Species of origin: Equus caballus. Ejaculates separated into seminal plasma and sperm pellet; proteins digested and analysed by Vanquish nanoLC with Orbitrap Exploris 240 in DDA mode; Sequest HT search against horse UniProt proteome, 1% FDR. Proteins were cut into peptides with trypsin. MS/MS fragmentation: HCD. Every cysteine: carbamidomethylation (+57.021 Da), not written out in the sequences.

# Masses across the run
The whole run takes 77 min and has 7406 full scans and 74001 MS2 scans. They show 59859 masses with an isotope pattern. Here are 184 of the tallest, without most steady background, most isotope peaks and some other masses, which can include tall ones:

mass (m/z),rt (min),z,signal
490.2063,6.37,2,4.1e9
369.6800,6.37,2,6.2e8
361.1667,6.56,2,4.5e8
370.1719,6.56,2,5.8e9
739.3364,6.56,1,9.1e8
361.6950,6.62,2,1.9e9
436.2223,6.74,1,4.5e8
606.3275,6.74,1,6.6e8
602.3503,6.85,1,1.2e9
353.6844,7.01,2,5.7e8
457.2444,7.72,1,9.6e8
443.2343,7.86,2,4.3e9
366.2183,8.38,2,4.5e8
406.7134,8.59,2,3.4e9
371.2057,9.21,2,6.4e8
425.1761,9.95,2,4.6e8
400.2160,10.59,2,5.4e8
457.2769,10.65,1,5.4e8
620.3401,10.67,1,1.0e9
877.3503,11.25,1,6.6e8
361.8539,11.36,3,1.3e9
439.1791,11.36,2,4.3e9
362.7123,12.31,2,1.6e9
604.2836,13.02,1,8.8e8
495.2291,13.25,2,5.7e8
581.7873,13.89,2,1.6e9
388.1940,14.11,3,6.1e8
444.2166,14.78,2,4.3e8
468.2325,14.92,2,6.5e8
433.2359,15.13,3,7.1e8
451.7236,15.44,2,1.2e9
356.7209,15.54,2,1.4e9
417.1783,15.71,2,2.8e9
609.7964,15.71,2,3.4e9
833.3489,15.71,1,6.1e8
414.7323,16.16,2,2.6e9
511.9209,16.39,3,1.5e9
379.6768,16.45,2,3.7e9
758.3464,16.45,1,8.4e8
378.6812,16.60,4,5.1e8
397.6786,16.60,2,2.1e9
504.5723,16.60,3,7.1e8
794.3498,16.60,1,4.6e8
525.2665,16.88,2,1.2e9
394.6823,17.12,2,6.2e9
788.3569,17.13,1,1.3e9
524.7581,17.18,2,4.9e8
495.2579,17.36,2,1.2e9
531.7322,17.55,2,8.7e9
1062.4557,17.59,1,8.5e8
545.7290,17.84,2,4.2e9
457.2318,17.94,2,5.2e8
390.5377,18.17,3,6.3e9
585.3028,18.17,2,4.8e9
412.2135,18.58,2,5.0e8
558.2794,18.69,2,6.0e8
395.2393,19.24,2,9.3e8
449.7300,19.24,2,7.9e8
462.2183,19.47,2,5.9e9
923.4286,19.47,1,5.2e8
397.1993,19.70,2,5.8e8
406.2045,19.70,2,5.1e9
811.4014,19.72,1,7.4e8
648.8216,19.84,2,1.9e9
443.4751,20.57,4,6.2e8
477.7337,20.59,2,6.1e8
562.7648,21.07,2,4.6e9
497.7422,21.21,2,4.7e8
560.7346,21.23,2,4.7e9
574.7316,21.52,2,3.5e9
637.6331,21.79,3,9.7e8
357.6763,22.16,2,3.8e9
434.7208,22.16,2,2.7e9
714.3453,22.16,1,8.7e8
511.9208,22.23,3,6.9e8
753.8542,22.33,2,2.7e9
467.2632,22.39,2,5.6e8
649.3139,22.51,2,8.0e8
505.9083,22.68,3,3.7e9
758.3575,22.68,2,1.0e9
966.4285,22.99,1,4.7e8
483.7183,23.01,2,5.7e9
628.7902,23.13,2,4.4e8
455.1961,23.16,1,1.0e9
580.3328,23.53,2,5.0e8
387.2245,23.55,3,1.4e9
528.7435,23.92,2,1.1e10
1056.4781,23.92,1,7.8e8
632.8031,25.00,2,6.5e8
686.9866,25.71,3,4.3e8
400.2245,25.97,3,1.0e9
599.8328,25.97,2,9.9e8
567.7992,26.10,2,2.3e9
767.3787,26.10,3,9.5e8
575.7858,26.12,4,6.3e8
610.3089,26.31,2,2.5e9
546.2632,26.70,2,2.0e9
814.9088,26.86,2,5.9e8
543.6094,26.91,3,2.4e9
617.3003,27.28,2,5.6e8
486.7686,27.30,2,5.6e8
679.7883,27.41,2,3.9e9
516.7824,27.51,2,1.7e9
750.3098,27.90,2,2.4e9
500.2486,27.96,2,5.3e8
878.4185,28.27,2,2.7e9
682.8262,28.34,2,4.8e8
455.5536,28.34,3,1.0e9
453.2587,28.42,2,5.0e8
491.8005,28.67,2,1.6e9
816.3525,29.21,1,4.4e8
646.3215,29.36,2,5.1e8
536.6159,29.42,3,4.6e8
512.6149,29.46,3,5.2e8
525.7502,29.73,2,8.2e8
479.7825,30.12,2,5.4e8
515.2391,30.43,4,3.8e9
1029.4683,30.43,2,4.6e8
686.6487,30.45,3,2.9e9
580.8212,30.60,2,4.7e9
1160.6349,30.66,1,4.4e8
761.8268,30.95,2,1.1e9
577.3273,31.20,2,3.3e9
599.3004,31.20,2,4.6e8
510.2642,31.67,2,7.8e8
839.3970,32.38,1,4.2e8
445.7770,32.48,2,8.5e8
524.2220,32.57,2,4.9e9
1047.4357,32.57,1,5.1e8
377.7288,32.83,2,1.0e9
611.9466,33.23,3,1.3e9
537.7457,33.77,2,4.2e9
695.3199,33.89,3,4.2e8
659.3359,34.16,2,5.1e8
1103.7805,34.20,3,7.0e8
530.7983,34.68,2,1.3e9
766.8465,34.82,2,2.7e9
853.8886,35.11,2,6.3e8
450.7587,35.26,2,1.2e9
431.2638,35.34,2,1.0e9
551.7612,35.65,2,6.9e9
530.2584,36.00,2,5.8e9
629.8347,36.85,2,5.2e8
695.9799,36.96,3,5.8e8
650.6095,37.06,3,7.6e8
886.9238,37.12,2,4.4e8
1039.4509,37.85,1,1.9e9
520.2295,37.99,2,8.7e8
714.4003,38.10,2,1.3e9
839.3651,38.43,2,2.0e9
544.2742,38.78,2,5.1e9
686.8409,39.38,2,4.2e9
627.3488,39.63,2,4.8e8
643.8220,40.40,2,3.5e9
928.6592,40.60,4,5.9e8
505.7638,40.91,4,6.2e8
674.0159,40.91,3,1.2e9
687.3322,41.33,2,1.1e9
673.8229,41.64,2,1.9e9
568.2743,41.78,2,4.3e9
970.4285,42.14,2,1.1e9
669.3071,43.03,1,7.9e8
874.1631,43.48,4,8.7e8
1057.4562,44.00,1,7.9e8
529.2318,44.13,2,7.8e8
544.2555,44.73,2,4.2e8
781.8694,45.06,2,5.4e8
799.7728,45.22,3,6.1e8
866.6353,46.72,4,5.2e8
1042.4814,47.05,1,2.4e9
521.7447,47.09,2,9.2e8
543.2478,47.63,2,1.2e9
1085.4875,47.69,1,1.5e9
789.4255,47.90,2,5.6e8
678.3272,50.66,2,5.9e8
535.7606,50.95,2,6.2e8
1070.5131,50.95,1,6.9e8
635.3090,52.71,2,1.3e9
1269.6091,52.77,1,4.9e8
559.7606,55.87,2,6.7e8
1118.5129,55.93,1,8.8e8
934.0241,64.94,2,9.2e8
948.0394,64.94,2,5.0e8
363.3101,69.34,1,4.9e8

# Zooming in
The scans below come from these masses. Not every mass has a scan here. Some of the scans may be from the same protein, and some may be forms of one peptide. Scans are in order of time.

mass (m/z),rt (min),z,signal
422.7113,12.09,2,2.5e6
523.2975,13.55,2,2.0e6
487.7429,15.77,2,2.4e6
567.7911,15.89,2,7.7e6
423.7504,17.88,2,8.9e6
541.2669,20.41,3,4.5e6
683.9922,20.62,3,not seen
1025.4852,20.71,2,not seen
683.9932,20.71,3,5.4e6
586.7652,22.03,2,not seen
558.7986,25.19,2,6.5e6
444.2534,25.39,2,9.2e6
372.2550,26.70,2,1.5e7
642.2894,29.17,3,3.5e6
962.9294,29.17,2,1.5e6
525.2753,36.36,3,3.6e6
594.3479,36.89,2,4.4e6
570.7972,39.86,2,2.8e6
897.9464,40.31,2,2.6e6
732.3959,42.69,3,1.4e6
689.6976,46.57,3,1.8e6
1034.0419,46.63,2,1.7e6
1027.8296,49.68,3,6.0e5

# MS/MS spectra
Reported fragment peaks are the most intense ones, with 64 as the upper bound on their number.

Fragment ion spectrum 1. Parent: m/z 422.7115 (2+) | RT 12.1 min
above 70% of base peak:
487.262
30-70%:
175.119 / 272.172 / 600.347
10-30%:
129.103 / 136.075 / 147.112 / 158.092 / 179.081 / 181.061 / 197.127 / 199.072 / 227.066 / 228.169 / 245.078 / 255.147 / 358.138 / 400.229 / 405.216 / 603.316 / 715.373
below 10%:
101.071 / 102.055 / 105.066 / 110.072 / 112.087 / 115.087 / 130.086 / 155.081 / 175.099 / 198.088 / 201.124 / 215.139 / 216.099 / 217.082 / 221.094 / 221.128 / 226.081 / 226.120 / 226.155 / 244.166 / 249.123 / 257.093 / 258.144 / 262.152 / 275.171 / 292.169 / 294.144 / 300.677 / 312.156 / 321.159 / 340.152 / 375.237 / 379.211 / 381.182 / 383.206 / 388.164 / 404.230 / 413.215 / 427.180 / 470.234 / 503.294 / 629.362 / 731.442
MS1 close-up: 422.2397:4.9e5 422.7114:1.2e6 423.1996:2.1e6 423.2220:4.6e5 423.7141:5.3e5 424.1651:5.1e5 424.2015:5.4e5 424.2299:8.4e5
Matched peaks:
y_1 +R: 175.119
y_2 +P: 272.172
y_3 +Q: 400.229
y_4 +S: 487.262
y_5 +I: 600.347
y_5++: 300.677
y_6 +D: 715.373
b_2 +ED: 245.078
y_1-NH3: 158.092
y_2-NH3: 255.147
y_3-NH3: 383.206
y_4-NH3: 470.234
b_2-H2O: 227.066
b_3-H2O: 340.152
b_4-H2O: 427.180
a_1: 102.055
a_2: 217.082
SQ-H2O internal: 198.088
IS internal: 201.124
SQ internal: 216.099
QP internal: 226.120
Q immonium: 101.071
R-NH3 immonium: 112.087
Top hit: EDISQPR
Reliability: 99%
Protein: Pro-epidermal growth factor (EGF, F7B762)

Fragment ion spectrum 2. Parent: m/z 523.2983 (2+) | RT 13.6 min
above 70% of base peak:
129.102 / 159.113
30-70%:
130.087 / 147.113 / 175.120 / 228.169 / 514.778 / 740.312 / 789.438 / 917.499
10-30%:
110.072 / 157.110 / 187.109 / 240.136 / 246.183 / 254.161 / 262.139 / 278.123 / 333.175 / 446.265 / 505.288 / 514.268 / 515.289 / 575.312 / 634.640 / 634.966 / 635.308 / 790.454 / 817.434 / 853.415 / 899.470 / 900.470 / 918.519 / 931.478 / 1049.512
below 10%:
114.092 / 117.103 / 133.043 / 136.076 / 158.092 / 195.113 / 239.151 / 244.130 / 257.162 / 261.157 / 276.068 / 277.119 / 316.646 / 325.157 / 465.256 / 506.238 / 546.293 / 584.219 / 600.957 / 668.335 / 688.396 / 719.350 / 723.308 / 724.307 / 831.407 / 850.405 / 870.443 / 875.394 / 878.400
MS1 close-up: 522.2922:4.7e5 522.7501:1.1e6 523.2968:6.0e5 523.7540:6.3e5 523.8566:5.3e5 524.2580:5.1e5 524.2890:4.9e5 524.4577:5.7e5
Matched peaks:
y_1 +K: 147.113
y_2 +D: 262.139
y_3 +A: 333.175
y_4 +I: 446.265
y_5 +E: 575.312
y_6 +I: 688.396
y_7 +T: 789.438
y_8 +Q: 917.499
b_2 +KQ: 257.162
b_8: 899.470
y_1-H2O: 129.102
y_1-NH3: 130.087
y_2-H2O: 244.130
y_8-NH3: 900.470
b_2-H2O: 239.151
b_2-NH3: 240.136
precursor-NH3++: 514.778
Top hit: KQTIEIADK
Reliability: 99%
Protein: Pro-epidermal growth factor (EGF, F7B762)

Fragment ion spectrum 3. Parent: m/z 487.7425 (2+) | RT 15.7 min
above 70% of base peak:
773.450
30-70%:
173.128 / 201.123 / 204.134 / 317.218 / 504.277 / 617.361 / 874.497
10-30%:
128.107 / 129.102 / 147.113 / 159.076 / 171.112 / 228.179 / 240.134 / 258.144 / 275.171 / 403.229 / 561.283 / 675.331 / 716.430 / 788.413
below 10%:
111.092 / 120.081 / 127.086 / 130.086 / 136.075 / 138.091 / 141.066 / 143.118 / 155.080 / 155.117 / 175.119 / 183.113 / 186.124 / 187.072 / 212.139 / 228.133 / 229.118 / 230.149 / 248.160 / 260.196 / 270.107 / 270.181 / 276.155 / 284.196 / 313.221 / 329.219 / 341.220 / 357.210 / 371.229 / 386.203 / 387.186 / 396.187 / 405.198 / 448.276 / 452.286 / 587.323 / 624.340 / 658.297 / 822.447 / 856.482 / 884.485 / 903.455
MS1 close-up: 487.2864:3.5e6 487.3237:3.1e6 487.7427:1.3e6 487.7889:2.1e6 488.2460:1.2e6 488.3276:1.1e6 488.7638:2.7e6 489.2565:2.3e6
Matched peaks:
y_1 +K: 147.113
y_2 +E: 276.155
y_3 +E: 405.198
y_5 +GV: 561.283
y_6 +N: 675.331
y_7 +L: 788.413
b_2 +AD: 187.072
y_1-H2O: 129.102
y_1-NH3: 130.086
y_2-H2O: 258.144
y_3-H2O: 387.186
y_6-NH3: 658.297
y_7-NH3++: 386.203
b_4-H2O: 396.187
a_2: 159.076
Top hit: ADLNGVEEK
Reliability: 99%
Protein: Pro-epidermal growth factor (EGF, F7B762)
Likely also present: VTGVITQGAK (2+), giving b_2 201.123, y_3 275.171, b_4 357.210, y_4 403.229, y_5 504.277, y_6 617.361, y_7 716.430, y_8 773.450, y_9 874.497

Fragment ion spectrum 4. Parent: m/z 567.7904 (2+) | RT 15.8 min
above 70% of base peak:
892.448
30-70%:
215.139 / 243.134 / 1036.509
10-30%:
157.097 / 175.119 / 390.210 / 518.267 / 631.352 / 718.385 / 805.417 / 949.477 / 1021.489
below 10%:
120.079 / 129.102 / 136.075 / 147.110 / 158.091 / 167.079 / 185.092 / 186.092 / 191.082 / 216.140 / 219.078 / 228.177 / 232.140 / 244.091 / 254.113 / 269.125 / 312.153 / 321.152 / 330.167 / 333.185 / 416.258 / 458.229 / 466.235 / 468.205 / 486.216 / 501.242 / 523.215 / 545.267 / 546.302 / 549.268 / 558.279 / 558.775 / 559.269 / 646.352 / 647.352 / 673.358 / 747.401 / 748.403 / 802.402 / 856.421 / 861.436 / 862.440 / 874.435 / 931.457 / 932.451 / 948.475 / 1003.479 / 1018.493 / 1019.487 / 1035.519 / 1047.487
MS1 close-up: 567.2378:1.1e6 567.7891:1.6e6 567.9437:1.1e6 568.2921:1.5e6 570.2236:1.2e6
Matched peaks:
y_1 +R: 175.119
y_2 +G: 232.140
y_3 +T: 333.185
y_4 +G: 390.210
y_5 +Q: 518.267
y_6 +L: 631.352
y_7 +S: 718.385
y_8 +S: 805.417
y_9 +S: 892.448
y_10 +E: 1021.489
b_2 +IE: 243.134
b_3 +S: 330.167
y_1-NH3: 158.091
y_5-NH3: 501.242
y_9-H2O: 874.435
y_10-H2O: 1003.479
b_3-H2O: 312.153
b_5-H2O: 486.216
a_2: 215.139
a_2 isotope: 216.140
Top hit: IESSSLQGTGR
Reliability: 99%
Protein: Pro-epidermal growth factor (EGF, F7B762)

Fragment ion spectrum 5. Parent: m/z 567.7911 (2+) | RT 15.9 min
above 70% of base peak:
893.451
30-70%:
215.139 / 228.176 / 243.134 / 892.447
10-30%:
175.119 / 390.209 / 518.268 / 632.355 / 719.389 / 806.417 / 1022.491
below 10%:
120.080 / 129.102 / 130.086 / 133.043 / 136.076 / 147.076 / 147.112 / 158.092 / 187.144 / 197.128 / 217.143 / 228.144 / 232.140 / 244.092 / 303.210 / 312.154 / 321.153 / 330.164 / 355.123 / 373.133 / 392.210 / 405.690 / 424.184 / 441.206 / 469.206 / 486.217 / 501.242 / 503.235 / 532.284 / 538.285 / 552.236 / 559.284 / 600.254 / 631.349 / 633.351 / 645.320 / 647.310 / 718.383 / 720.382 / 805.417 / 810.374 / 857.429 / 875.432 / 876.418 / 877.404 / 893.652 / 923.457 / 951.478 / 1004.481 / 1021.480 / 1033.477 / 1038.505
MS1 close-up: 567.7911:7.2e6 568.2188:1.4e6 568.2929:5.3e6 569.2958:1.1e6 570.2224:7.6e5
Same precursor as scan 4 and at about the same time. Shared peaks include scan 4's y_2, y_4, y_5, y_6, y_7, y_8, y_9 and y_10.
Matched peaks:
y_1 +R: 175.119
y_2 +G: 232.140
y_4 +GT: 390.209
y_5 +Q: 518.268
y_6 +L: 631.349
y_7 +S: 718.383
y_8 +S: 805.417
y_9 +S: 892.447
y_10 +E: 1021.480
b_2 +IE: 243.134
b_3 +S: 330.164
y_1-NH3: 158.092
y_5-NH3: 501.242
y_9-NH3: 875.432
b_3-H2O: 312.154
b_5-H2O: 486.217
a_2: 215.139
precursor-NH3++: 559.284
Top hit: IESSSLQGTGR
Reliability: 99%
Protein: Pro-epidermal growth factor (EGF, F7B762)

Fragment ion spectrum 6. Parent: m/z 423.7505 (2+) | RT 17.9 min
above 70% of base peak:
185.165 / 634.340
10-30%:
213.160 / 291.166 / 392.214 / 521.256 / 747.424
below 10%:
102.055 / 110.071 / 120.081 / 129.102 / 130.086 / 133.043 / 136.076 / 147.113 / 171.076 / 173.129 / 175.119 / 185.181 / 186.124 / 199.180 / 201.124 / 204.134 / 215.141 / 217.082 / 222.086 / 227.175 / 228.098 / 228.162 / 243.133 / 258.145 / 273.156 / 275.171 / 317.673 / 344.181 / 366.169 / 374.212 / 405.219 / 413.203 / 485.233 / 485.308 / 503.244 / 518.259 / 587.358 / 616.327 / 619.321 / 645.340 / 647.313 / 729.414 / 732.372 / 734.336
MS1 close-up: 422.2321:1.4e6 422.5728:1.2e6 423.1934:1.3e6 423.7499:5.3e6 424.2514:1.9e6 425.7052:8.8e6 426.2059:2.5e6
Matched peaks:
y_1 +K: 147.113
y_2 +G: 204.134
y_3 +S: 291.166
y_4 +T: 392.214
y_5 +E: 521.256
y_6 +L: 634.340
y_6++: 317.673
y_7 +L: 747.424
y_7++: 374.212
b_2 +VL: 213.160
y_1-H2O: 129.102
y_1-NH3: 130.086
y_2-H2O: 186.124
y_3-H2O: 273.156
y_5-H2O: 503.244
y_6-H2O: 616.327
y_7-H2O: 729.414
a_2: 185.165
LL-CO internal: 199.180
LL internal: 227.175
LE internal: 243.133
LET internal: 344.181
E immonium: 102.055
Top hit: VLLETSGK
Reliability: 99%
Protein: Pro-epidermal growth factor (EGF, F7B762)

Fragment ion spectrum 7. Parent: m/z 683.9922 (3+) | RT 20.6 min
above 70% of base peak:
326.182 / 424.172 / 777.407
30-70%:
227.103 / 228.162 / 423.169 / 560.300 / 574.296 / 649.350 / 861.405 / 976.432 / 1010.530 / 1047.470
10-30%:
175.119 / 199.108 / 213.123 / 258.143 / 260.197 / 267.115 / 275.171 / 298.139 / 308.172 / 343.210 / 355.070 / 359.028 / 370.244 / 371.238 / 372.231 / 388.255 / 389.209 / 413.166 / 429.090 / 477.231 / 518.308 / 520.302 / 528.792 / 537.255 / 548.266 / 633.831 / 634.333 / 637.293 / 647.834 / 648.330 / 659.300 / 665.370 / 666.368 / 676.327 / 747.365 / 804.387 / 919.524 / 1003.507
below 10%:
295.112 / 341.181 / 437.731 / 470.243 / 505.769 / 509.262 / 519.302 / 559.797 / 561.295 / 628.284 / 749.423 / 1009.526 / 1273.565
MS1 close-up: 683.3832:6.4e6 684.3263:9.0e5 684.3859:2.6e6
Matched peaks:
y_2 +QK: 275.171
y_4 +SD: 477.231
y_5 +A: 548.266
y_6 +Q: 676.327
y_7 +A: 747.365
y_8 +G: 804.387
y_9 +G: 861.405
y_10 +D: 976.432
y_11 +A: 1047.470
y_13 +PE: 1273.565
y_13++: 637.293
b_3 +AVH: 308.172
b_5 +PL: 518.308
b_6 +M: 649.350
b_7 +Q: 777.407
b_7++: 389.209
b_8++ +P: 437.731
b_9 +E: 1003.507
y_2-NH3: 258.143
y_6-NH3: 659.300
y_13-H2O++: 628.284
PEA internal: 298.139
PEAD internal: 413.166
PLMQ internal: 470.243
Top hit: AVHPLMQPEADGGAQASDQK
Reliability: 99%
Protein: Pro-epidermal growth factor (EGF, F7B762)

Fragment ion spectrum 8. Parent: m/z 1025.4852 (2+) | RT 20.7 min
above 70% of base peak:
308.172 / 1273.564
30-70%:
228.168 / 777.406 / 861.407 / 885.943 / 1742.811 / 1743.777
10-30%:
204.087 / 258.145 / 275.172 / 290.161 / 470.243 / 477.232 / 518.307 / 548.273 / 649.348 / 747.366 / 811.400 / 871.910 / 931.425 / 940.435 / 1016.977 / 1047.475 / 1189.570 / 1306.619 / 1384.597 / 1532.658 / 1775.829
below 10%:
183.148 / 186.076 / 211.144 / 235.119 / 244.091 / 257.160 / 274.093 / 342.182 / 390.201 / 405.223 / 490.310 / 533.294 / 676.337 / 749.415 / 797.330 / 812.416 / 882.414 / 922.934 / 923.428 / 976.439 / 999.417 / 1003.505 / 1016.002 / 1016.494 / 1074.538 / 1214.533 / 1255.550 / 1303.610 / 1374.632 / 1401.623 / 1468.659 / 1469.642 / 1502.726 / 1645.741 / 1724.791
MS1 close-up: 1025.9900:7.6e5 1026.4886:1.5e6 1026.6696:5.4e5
Same neutral mass as scan 7, in a different charge state and at about the same time. The peaks in common include that scan's y_4, y_5, y_6, y_7, y_9, y_10, y_11 and y_13.
Matched peaks:
y_2 +QK: 275.172
y_3 +D: 390.201
y_4 +S: 477.232
y_5 +A: 548.273
y_6 +Q: 676.337
y_7 +A: 747.366
y_9 +GG: 861.407
y_10 +D: 976.439
y_11 +A: 1047.475
y_13 +PE: 1273.564
y_14 +Q: 1401.623
y_15 +M: 1532.658
y_16 +L: 1645.741
y_17 +P: 1742.811
y_17++: 871.910
y_18++ +H: 940.435
b_3 +AVH: 308.172
b_4 +P: 405.223
b_5 +L: 518.307
b_6 +M: 649.348
b_7 +Q: 777.406
b_9 +PE: 1003.505
b_10 +A: 1074.538
b_11 +D: 1189.570
b_13 +GG: 1303.610
b_14 +A: 1374.632
b_15 +Q: 1502.726
b_18 +ASD: 1775.829
y_2-H2O: 257.160
y_2-NH3: 258.145
y_13-H2O: 1255.550
y_14-NH3: 1384.597
y_17-H2O: 1724.791
y_18-H2O++: 931.425
b_3-H2O: 290.161
a_7: 749.415
precursor-H2O++: 1016.494
precursor-NH3++: 1016.977
PL-CO internal: 183.148
PL internal: 211.144
HP internal: 235.119
PLM internal: 342.182
PLMQ internal: 470.243
Top hit: AVHPLMQPEADGGAQASDQK
Reliability: 99%
Protein: Pro-epidermal growth factor (EGF, F7B762)

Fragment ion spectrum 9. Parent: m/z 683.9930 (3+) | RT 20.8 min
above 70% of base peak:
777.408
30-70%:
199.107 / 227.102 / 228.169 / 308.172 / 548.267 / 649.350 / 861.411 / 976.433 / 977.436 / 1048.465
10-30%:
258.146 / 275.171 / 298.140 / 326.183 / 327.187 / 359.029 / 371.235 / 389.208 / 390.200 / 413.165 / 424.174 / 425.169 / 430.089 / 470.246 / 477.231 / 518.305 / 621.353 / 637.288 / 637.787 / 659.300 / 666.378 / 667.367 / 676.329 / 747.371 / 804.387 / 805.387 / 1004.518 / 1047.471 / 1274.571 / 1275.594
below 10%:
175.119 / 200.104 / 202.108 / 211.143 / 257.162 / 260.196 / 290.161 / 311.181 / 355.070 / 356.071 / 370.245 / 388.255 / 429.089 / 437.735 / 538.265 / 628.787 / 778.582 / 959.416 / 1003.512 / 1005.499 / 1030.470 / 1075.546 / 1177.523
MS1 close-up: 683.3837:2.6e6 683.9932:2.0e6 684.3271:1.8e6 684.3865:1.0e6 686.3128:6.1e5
The same neutral mass as scan 8, in a different charge state and at about the same time. The peaks in common include scan 8's y_3, y_4, y_5, y_6, y_7, y_9, y_10 and y_11.
Matched peaks:
y_2 +QK: 275.171
y_3 +D: 390.200
y_4 +S: 477.231
y_5 +A: 548.267
y_6 +Q: 676.329
y_7 +A: 747.371
y_8 +G: 804.387
y_9 +G: 861.411
y_10 +D: 976.433
y_11 +A: 1047.471
y_13++ +PE: 637.288
b_3 +AVH: 308.172
b_5 +PL: 518.305
b_6 +M: 649.350
b_7 +Q: 777.408
b_7++: 389.208
b_8++ +P: 437.735
b_9 +E: 1003.512
y_2-H2O: 257.162
y_2-NH3: 258.146
y_6-NH3: 659.300
y_10-NH3: 959.416
b_3-H2O: 290.161
a_6: 621.353
PE-CO internal: 199.107
AQ internal: 200.104
PL internal: 211.143
PE internal: 227.102
PEA internal: 298.140
PEAD internal: 413.165
PLMQ internal: 470.246
y_8 isotope: 805.387
y_10 isotope: 977.436
b_9 isotope: 1004.518
y_11 isotope: 1048.465
Top hit: AVHPLMQPEADGGAQASDQK
Reliability: 99%
Protein: Pro-epidermal growth factor (EGF, F7B762)

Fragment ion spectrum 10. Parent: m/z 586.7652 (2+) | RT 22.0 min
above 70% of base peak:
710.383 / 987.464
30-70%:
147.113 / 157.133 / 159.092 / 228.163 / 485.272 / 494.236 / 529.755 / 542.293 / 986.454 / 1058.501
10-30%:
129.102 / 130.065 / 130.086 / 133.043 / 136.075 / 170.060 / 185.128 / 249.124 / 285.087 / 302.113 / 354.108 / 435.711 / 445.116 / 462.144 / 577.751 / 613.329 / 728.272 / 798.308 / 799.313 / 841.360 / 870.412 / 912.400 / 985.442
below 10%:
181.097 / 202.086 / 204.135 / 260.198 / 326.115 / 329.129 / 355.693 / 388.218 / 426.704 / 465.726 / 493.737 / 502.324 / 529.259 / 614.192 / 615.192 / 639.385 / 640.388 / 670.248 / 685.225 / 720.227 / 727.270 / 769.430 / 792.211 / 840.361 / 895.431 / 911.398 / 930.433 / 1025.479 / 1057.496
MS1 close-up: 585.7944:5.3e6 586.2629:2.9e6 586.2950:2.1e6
Matched peaks:
y_1 +K: 147.113
y_2 +G: 204.135
y_4 +PS: 388.218
y_5 +P: 485.272
y_6 +G: 542.293
y_7 +A: 613.329
y_8 +P: 710.383
y_8++: 355.693
y_9 +C: 870.412
y_9++: 435.711
y_10 +D: 985.442
b_2 +WD: 302.113
b_3 +C: 462.144
y_1-H2O: 129.102
y_1-NH3: 130.086
y_9-H2O++: 426.704
precursor-NH3++: 577.751
CPA internal: 329.129
C(cam) immonium: 133.043
W immonium: 159.092
y_10 isotope: 986.454
Top hit: WDCPAGPPSGK with an M+1 precursor
Reliability: 99%
Protein: Pro-epidermal growth factor (EGF, F7B762)

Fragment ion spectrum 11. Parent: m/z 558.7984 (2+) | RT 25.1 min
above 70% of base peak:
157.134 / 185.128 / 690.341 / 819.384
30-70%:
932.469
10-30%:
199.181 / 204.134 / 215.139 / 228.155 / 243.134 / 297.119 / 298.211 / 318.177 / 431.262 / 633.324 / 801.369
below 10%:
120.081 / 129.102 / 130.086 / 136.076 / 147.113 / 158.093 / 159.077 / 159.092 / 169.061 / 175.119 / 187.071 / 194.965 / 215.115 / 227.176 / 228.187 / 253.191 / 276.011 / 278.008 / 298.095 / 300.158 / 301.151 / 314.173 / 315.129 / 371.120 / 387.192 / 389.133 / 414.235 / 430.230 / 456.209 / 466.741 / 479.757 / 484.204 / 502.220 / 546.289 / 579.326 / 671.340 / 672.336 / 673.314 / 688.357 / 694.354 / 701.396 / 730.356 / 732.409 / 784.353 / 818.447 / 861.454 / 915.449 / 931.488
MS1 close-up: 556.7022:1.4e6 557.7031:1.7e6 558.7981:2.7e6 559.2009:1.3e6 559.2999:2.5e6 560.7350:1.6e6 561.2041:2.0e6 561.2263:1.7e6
Matched peaks:
y_1 +K: 147.113
y_2 +G: 204.134
y_3 +N: 318.177
y_4 +L: 431.262
y_5 +D: 546.289
y_6 +S: 633.324
y_7 +G: 690.341
y_8 +E: 819.384
y_9 +I: 932.469
y_9++: 466.741
b_2 +AL: 185.128
b_3 +I: 298.211
y_1-H2O: 129.102
y_1-NH3: 130.086
y_3-NH3: 301.151
y_4-NH3: 414.235
y_7-H2O: 672.336
y_7-NH3: 673.314
y_8-H2O: 801.369
y_9-NH3: 915.449
a_2: 157.134
EG-CO internal: 159.077
EG-H2O internal: 169.061
EG internal: 187.071
LI-CO internal: 199.181
IE-CO internal: 215.139
LI internal: 227.176
IE internal: 243.134
IEG internal: 300.158
EGSD internal: 389.133
Top hit: ALIEGSDLNGK
Reliability: 99%
Protein: Pro-epidermal growth factor (EGF, F7B762)

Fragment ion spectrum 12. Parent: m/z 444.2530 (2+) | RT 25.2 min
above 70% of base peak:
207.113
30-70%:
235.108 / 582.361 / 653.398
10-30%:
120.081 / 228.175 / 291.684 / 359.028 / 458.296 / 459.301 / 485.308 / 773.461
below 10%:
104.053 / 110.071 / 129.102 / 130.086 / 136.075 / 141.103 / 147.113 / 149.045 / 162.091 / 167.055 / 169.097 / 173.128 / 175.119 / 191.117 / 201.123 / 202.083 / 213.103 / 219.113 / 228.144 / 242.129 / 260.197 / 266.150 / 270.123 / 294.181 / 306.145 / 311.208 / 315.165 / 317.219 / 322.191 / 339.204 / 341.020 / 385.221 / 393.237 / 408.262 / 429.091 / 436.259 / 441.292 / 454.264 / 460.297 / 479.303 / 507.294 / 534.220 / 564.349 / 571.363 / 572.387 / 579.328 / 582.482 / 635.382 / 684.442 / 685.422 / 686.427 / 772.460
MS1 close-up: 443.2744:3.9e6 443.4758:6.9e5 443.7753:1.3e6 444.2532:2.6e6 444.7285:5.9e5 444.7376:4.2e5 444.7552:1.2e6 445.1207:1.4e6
Matched peaks:
y_1 +K: 147.113
y_2 +I: 260.197
y_3 +G: 317.219
y_5 +PA: 485.308
y_6 +P: 582.361
y_6++: 291.684
y_7 +A: 653.398
b_2 +SF: 235.108
b_3 +A: 306.145
y_1-H2O: 129.102
y_1-NH3: 130.086
a_2: 207.113
AP-CO internal: 141.103
AP internal: 169.097
FA-CO internal: 191.117
FA internal: 219.113
APP internal: 266.150
PAGI internal: 339.204
PPAGI internal: 436.259
F immonium: 120.081
Top hit: SFAPPAGIK
Reliability: 99%
Protein: Pro-epidermal growth factor (EGF, F7B762)
Likely also present: ISNIPTIK (2+), giving b_2 201.123, b_3 315.165, y_4 458.296, y_6 685.422, y_7 772.460

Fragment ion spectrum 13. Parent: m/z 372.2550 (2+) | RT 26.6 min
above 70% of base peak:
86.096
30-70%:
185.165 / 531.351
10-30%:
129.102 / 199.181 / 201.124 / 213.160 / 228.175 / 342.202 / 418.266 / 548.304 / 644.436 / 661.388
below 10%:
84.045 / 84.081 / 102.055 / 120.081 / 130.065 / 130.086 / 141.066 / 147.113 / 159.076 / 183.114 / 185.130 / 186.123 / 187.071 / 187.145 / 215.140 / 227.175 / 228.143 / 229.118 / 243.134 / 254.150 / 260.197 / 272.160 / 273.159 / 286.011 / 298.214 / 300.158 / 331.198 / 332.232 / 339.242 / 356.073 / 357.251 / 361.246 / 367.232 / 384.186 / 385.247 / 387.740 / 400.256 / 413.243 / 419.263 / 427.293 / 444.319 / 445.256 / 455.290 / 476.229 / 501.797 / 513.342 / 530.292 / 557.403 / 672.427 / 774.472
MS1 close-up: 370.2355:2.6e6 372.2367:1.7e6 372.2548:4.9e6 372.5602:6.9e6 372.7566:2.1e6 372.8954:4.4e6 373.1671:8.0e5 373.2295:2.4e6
Matched peaks:
y_1 +K: 147.113
y_2 +L: 260.197
y_3 +T: 361.246
y_4 +G: 418.266
y_5 +L: 531.351
y_6 +L: 644.436
b_2 +VL: 213.160
y_1-H2O: 129.102
y_1-NH3: 130.086
y_4-H2O: 400.256
y_4-NH3++: 201.124
y_5-H2O: 513.342
a_2: 185.165
GT-H2O internal: 141.066
GT internal: 159.076
TL-CO internal: 187.145
TL internal: 215.140
LGT-H2O internal: 254.150
LGT internal: 272.160
LLGT internal: 385.247
K-NH3 immonium: 84.081
L/I immonium: 86.096
Top hit: VLLGTLK
Reliability: 95%
Protein: Pro-epidermal growth factor (EGF, F7B762)
Likely also present: ILDLIESGKK (3+), giving b_2 227.175, y_3 332.232, b_3 342.202, y_4 419.263, b_4 455.290, y_5 548.304, y_6 661.388, y_7 774.472

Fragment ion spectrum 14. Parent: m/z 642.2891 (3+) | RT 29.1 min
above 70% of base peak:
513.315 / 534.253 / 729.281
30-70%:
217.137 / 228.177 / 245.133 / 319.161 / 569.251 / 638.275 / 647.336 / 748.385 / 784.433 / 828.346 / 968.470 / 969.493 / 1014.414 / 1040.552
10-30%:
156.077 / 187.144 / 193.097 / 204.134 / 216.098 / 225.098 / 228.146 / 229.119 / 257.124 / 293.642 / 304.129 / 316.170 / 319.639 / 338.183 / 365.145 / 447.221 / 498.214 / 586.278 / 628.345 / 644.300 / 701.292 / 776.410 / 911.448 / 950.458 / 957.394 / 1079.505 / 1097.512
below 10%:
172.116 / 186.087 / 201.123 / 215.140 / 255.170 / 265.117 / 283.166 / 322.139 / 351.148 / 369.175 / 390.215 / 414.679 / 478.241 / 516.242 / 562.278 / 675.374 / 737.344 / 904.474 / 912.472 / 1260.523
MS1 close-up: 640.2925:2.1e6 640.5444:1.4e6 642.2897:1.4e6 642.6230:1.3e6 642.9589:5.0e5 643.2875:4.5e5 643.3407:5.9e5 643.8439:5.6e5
Matched peaks:
y_2 +GK: 204.134
y_3 +D: 319.161
y_4 +Q: 447.221
y_5 +S: 534.253
y_6 +L: 647.336
y_7 +T: 748.385
y_8 +Y: 911.448
y_9 +G: 968.470
y_10 +E: 1097.512
b_2 +SH: 225.098
b_3 +L: 338.183
b_4 +C: 498.214
b_5 +A: 569.251
b_6 +C: 729.281
b_6++: 365.145
b_7 +V: 828.346
b_7++: 414.679
b_8 +E: 957.394
b_9 +G: 1014.414
y_5-H2O: 516.242
y_9-H2O: 950.458
y_10-H2O: 1079.505
b_11-H2O: 1260.523
TL-CO internal: 187.144
LS internal: 201.123
TL internal: 215.140
SQ internal: 216.098
VE internal: 229.119
YT internal: 265.117
GYT-H2O internal: 304.129
GYT internal: 322.139
Top hit: SHLCACVEGYTLSQDGK
Reliability: 99%
Protein: Pro-epidermal growth factor (EGF, F7B762)
Likely also present: MLAGQGVDPGLAR (2+), giving b_2 245.133, b_3 316.170, y_5 513.315, y_6 628.345, y_8 784.433, y_11 1040.552

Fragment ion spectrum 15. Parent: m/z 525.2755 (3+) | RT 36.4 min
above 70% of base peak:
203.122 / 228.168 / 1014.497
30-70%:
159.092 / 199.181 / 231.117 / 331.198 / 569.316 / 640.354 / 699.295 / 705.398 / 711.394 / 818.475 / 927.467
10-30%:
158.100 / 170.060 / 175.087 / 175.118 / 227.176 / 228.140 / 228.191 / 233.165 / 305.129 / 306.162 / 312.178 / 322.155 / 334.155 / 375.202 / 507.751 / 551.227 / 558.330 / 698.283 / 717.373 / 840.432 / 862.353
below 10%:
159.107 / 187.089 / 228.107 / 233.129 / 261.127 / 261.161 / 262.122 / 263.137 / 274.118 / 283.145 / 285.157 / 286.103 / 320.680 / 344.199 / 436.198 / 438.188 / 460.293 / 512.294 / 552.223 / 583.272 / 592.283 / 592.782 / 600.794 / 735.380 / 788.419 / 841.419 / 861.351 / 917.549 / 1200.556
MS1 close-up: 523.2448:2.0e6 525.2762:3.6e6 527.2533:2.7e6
Matched peaks:
y_1 +R: 175.118
y_2 +H: 312.178
y_4 +SL: 512.294
y_5 +G: 569.316
y_6 +A: 640.354
y_6++: 320.680
y_7 +A: 711.394
y_8 +E: 840.432
y_9 +S: 927.467
y_10 +S: 1014.497
y_10++: 507.751
y_11++ +W: 600.794
b_2 +LL: 227.176
y_11-NH3++: 592.283
a_2: 199.181
W immonium: 159.092
y_11-NH3++ isotope: 592.782
Top hit: LLFWSSEAAGSLHR
Reliability: 99%
Protein: Pro-epidermal growth factor (EGF, F7B762)
Likely also present: MVIFNIPSK (2+), giving b_2 231.117, y_3 331.198, b_3 344.199, y_6 705.398, y_7 818.475, y_8 917.549

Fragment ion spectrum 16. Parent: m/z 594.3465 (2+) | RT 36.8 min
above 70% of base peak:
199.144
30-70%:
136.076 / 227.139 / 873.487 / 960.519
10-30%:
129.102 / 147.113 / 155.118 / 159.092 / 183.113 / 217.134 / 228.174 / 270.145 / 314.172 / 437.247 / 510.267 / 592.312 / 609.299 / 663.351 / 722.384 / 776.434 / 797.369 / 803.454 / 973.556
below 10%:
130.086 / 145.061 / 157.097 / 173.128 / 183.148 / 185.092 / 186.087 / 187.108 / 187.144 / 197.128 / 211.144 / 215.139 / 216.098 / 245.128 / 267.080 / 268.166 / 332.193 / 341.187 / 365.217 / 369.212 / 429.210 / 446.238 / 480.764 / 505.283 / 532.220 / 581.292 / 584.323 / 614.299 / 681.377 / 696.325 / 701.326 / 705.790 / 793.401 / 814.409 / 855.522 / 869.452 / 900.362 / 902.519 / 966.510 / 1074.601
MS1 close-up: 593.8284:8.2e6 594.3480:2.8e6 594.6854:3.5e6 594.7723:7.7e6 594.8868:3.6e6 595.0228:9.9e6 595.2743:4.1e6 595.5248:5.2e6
Matched peaks:
y_1 +K: 147.113
y_7: 803.454
y_8 +V: 902.519
y_9 +A: 973.556
y_10 +T: 1074.601
b_2 +IT: 215.139
y_1-H2O: 129.102
y_1-NH3: 130.086
b_2-H2O: 197.128
b_3-H2O: 268.166
a_2: 187.144
Top hit: ITAVSLDVLEK
Reliability: 90%
Protein: Pro-epidermal growth factor (EGF, F7B762)

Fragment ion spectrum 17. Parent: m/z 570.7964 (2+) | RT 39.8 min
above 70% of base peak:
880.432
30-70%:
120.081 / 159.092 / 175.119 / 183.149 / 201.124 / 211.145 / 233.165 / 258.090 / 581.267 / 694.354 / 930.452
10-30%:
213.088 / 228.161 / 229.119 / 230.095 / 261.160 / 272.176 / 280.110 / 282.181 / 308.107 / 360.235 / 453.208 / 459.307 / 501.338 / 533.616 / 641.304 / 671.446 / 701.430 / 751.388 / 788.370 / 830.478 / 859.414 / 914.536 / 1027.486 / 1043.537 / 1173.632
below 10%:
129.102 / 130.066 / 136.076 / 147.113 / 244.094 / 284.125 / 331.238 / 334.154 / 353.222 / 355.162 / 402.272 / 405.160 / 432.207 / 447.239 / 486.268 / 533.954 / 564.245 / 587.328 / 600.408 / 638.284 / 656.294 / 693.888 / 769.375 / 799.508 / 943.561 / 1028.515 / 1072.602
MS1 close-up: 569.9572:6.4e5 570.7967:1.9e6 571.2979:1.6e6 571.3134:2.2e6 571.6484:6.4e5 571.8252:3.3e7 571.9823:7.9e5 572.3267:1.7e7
Matched peaks:
y_1 +R: 175.119
y_3 +YD: 453.208
y_4 +Q: 581.267
y_5 +I: 694.354
y_6 +W: 880.432
b_2 +LF: 261.160
b_3 +W: 447.239
y_4-NH3: 564.245
y_6-NH3++: 432.207
a_2: 233.165
F immonium: 120.081
Y immonium: 136.076
W immonium: 159.092
Top hit: LFWIQYDR
Reliability: 99%
Protein: Pro-epidermal growth factor (EGF, F7B762)

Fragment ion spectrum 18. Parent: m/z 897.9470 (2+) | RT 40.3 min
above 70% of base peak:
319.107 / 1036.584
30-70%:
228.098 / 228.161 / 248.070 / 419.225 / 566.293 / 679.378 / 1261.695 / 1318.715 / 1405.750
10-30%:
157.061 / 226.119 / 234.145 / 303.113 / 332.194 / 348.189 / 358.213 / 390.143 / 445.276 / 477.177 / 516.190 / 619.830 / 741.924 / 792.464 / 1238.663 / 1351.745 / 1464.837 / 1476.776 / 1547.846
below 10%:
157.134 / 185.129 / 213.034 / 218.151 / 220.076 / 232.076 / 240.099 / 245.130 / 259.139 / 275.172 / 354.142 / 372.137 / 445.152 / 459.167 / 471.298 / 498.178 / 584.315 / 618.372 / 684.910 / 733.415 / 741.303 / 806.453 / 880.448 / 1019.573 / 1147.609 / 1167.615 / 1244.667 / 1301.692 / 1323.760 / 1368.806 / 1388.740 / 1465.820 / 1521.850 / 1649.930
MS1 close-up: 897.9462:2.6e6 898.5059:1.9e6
Matched peaks:
y_2 +SK: 234.145
y_3 +N: 348.189
y_4 +A: 419.225
y_5 +F: 566.293
y_6 +L: 679.378
y_7 +L: 792.464
y_9 +PF: 1036.584
y_11 +PQ: 1261.695
y_12 +G: 1318.715
y_13 +S: 1405.750
y_14 +A: 1476.776
b_2 +SC: 248.070
b_3 +A: 319.107
b_4 +A: 390.143
b_5 +S: 477.177
y_10-NH3: 1147.609
y_11-NH3: 1244.667
y_12-NH3: 1301.692
b_4-H2O: 372.137
b_5-H2O: 459.167
b_6-H2O: 516.190
b_8-H2O: 741.303
a_2: 220.076
PQ internal: 226.119
CA internal: 232.076
PF internal: 245.130
CAA internal: 303.113
PFL internal: 358.213
PFLL internal: 471.298
Top hit: SCAASGPQPFLLFANSK
Reliability: 99%
Protein: Pro-epidermal growth factor (EGF, F7B762)

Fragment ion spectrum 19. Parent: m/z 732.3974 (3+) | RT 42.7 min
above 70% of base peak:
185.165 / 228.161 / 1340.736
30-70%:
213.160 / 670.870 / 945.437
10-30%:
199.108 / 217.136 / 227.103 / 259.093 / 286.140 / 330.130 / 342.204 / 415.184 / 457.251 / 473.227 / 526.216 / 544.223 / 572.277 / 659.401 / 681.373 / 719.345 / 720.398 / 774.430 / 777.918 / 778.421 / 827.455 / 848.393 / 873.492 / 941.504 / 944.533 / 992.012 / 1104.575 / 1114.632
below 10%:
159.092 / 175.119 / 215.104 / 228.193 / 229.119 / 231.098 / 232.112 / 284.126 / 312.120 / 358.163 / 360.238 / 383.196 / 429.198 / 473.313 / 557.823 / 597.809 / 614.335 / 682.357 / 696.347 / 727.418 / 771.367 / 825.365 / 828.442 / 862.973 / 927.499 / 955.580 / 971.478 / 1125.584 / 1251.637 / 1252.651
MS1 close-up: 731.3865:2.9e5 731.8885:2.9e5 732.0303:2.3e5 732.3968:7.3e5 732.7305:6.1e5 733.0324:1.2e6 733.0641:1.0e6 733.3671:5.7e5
Matched peaks:
y_3 +GRK: 360.238
y_4 +I: 473.313
y_5 +W: 659.401
y_6 +D: 774.430
y_7 +V: 873.492
y_8 +A: 944.533
y_10 +GL: 1114.632
y_10++: 557.823
y_12 +PE: 1340.736
y_12++: 670.870
y_13++ +V: 720.398
y_14++ +D: 777.918
y_15++ +V: 827.455
y_16++ +A: 862.973
y_17++ +E: 927.499
y_18++ +E: 992.012
b_2 +LV: 213.160
b_3 +E: 342.204
b_12: 1251.637
a_2: 185.165
PE-CO internal: 199.108
VD internal: 215.104
PE internal: 227.103
VE internal: 229.119
EE-CO internal: 231.098
EE internal: 259.093
PEG internal: 284.126
AVD internal: 286.140
EEA-H2O internal: 312.120
EEA internal: 330.130
VEE internal: 358.163
VPEG internal: 383.196
EAVD internal: 415.184
VEEA internal: 429.198
W immonium: 159.092
y_14++ isotope: 778.421
b_12 isotope: 1252.651
Top hit: LVEEAVDVPEGLAVDWIGRK
Reliability: 99%
Protein: Pro-epidermal growth factor (EGF, F7B762)

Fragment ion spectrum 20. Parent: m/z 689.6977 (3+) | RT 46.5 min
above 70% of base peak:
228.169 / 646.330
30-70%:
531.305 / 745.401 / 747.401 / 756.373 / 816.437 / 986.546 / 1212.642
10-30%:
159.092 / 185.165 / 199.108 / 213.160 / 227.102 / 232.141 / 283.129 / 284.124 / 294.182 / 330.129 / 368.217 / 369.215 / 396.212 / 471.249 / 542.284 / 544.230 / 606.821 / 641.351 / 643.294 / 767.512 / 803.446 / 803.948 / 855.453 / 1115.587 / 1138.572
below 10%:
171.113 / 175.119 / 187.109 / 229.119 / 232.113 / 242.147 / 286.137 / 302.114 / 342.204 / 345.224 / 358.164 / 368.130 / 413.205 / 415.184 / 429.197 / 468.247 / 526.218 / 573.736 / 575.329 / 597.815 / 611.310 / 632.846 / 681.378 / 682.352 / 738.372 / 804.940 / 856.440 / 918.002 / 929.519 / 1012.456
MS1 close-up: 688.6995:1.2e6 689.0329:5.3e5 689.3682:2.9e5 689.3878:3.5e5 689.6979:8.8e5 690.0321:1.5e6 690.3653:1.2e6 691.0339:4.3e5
Against scan 19, this peptide measures about 128.10 Da lighter. The peaks in common include scan 19's b_2 and b_3. Shifted by that mass: that scan's y_3 to 232.141 (y_2 here), y_5 to 531.305 (y_4 here), y_6 to 646.330 (y_5 here), y_7 to 745.401 (y_6 here), y_8 to 816.437 (y_7 here).
Matched peaks:
y_1 +R: 175.119
y_2 +G: 232.141
y_3 +I: 345.224
y_4 +W: 531.305
y_5 +D: 646.330
y_6 +V: 745.401
y_7 +A: 816.437
y_8 +L: 929.519
y_9 +G: 986.546
y_10 +E: 1115.587
y_11 +P: 1212.642
y_11++: 606.821
b_2 +LV: 213.160
b_3 +E: 342.204
b_4 +E: 471.249
b_5 +A: 542.284
b_6 +V: 641.351
b_7 +D: 756.373
b_8 +V: 855.453
b_11 +PEG: 1138.572
y_11-H2O++: 597.815
b_7-H2O: 738.372
a_2: 185.165
AV internal: 171.113
PE-CO internal: 199.108
PE internal: 227.102
VE internal: 229.119
PEG internal: 284.124
DW internal: 302.114
EEA internal: 330.129
VEE internal: 358.164
EAVD internal: 415.184
VEEA internal: 429.197
PEGLA internal: 468.247
W immonium: 159.092
Top hit: LVEEAVDVPEGLAVDWIGR
Reliability: 99%
Protein: Pro-epidermal growth factor (EGF, F7B762)

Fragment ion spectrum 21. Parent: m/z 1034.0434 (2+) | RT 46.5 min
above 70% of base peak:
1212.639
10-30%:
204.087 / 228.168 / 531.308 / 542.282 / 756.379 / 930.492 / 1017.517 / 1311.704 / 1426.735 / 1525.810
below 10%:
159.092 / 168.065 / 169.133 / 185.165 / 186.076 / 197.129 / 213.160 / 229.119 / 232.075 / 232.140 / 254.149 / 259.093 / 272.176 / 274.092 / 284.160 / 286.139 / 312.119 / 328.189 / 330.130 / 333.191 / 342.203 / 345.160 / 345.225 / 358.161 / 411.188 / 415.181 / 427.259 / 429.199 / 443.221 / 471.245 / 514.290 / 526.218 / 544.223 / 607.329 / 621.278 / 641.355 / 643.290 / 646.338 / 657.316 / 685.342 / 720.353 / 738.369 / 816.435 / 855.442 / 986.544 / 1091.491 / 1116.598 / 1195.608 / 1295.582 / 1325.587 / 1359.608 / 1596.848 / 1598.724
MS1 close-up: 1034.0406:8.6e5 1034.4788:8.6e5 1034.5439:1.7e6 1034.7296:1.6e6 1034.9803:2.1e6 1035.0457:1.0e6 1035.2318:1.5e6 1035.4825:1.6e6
The same neutral mass as scan 20, at another charge and at about the same time. Recurring here: scan 20's b_8, y_2, y_3, y_4, y_5, y_7, y_9 and y_11.
Matched peaks:
y_2 +GR: 232.140
y_3 +I: 345.225
y_4 +W: 531.308
y_5 +D: 646.338
y_7 +AV: 816.435
y_9 +GL: 986.544
y_11 +PE: 1212.639
y_12 +V: 1311.704
y_13 +D: 1426.735
y_14 +V: 1525.810
y_15 +A: 1596.848
b_2 +LV: 213.160
b_3 +E: 342.203
b_4 +E: 471.245
b_5 +A: 542.282
b_6 +V: 641.355
b_7 +D: 756.379
b_8 +V: 855.442
y_11-NH3: 1195.608
b_7-H2O: 738.369
a_2: 185.165
a_5: 514.290
VP-CO internal: 169.133
VP internal: 197.129
VE internal: 229.119
EE internal: 259.093
AVD internal: 286.139
EEA-H2O internal: 312.119
EEA internal: 330.130
VEE internal: 358.161
EAVD internal: 415.181
VEEA internal: 429.199
W immonium: 159.092
Top hit: LVEEAVDVPEGLAVDWIGR
Reliability: 99%
Protein: Pro-epidermal growth factor (EGF, F7B762)
Likely also present: ACLWDNSYLKPMEYSHFYNTGACIPVSPLVCQWK (4+), giving b_2 232.075, y_2 333.191, b_3 345.160, y_4 621.278, y_5 720.353, y_7 930.492, y_8 1017.517

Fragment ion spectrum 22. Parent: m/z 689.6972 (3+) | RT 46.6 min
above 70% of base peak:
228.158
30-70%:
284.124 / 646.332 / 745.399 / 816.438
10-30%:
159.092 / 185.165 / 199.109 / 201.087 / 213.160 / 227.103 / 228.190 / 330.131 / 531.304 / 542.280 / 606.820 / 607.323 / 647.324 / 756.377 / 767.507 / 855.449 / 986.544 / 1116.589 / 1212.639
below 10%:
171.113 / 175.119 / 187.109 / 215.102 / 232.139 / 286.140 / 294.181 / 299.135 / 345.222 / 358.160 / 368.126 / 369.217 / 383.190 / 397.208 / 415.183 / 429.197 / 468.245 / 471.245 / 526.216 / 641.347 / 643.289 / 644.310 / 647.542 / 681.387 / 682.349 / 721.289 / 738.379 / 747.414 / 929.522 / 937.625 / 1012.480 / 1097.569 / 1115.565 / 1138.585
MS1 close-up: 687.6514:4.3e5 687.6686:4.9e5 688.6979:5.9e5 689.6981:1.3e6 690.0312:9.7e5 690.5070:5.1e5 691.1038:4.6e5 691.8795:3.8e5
Same precursor as scan 20 and at about the same time. The peaks in common include scan 20's y_4, y_5, y_6, y_7, y_8, y_9, y_11 and y_11++.
Matched peaks:
y_1 +R: 175.119
y_2 +G: 232.139
y_3 +I: 345.222
y_4 +W: 531.304
y_5 +D: 646.332
y_6 +V: 745.399
y_7 +A: 816.438
y_8 +L: 929.522
y_9 +G: 986.544
y_11 +PE: 1212.639
y_11++: 606.820
b_2 +LV: 213.160
b_4 +EE: 471.245
b_5 +A: 542.280
b_6 +V: 641.347
b_7 +D: 756.377
b_8 +V: 855.449
y_10-H2O: 1097.569
a_2: 185.165
AV internal: 171.113
VD-CO internal: 187.109
PE-CO internal: 199.109
EA internal: 201.087
VD internal: 215.102
PE internal: 227.103
PEG internal: 284.124
AVD internal: 286.140
EEA internal: 330.131
VEE internal: 358.160
VPEG internal: 383.190
PEGL internal: 397.208
EAVD internal: 415.183
VEEA internal: 429.197
PEGLA internal: 468.245
W immonium: 159.092
y_11++ isotope: 607.323
Top hit: LVEEAVDVPEGLAVDWIGR
Reliability: 99%
Protein: Pro-epidermal growth factor (EGF, F7B762)

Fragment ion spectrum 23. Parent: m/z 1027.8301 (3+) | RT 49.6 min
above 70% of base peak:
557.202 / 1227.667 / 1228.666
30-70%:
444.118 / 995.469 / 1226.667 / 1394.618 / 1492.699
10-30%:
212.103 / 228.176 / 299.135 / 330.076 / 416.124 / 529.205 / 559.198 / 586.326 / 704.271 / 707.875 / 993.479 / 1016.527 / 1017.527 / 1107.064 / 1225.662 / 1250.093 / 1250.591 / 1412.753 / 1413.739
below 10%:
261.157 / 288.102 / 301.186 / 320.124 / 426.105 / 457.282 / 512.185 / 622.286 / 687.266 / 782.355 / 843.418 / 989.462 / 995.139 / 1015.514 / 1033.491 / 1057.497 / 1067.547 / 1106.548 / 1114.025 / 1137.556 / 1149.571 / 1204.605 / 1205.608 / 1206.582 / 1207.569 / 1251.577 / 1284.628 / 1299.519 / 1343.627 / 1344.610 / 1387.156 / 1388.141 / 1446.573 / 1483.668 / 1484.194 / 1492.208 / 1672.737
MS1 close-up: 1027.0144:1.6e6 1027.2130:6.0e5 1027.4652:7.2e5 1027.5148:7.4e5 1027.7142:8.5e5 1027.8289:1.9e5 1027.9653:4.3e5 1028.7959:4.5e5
Matched peaks:
y_2 +NK: 261.157
y_5 +PVE: 586.326
y_10: 1137.556
y_11 +F: 1284.628
y_18++: 993.479
y_20++ +LL: 1106.548
b_3 +FDG: 320.124
Top hit: FDGTDYGILLSQQMGAVFALDHDPVENK with an M+1 precursor
Reliability: 85%
Protein: Pro-epidermal growth factor (EGF, F7B762)

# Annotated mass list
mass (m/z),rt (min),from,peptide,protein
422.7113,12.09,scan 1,EDISQPR,EGF
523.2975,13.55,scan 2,KQTIEIADK,EGF
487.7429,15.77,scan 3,ADLNGVEEK,EGF
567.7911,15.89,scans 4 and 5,IESSSLQGTGR,EGF
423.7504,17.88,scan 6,VLLETSGK,EGF
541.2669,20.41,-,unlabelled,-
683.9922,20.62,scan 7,AVHPLMQPEADGGAQASDQK,EGF
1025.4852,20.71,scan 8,AVHPLMQPEADGGAQASDQK,EGF
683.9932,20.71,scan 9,AVHPLMQPEADGGAQASDQK,EGF
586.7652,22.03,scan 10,WDCPAGPPSGK with an M+1 precursor,EGF
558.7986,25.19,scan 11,ALIEGSDLNGK,EGF
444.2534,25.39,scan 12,SFAPPAGIK,EGF
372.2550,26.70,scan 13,VLLGTLK,EGF
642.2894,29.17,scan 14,SHLCACVEGYTLSQDGK,EGF
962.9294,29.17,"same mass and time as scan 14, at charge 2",SHLCACVEGYTLSQDGK,EGF
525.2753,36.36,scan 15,LLFWSSEAAGSLHR,EGF
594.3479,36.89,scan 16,ITAVSLDVLEK,EGF
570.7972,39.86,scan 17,LFWIQYDR,EGF
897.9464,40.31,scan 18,SCAASGPQPFLLFANSK,EGF
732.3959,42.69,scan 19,LVEEAVDVPEGLAVDWIGRK,EGF
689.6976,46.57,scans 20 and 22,LVEEAVDVPEGLAVDWIGR,EGF
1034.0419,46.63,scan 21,LVEEAVDVPEGLAVDWIGR,EGF
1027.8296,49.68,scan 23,FDGTDYGILLSQQMGAVFALDHDPVENK with an M+1 precursor,EGF

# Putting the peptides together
- Scans 1, 2, 3, 4, 5, 6, 7, 8, 9, 10, 11, 12, 13, 14, 15, 16, 17, 18, 19, 20, 21, 22 and 23: 18 peptides of Pro-epidermal growth factor (EGF, F7B762). These scans cover residues 26-36, 152-158, 171-212, 214-221, 266-274, 288-316, 336-352, 475-491, 498-525, 549-568, 577-587, 595-601 and 623-633 of its 1209 residues.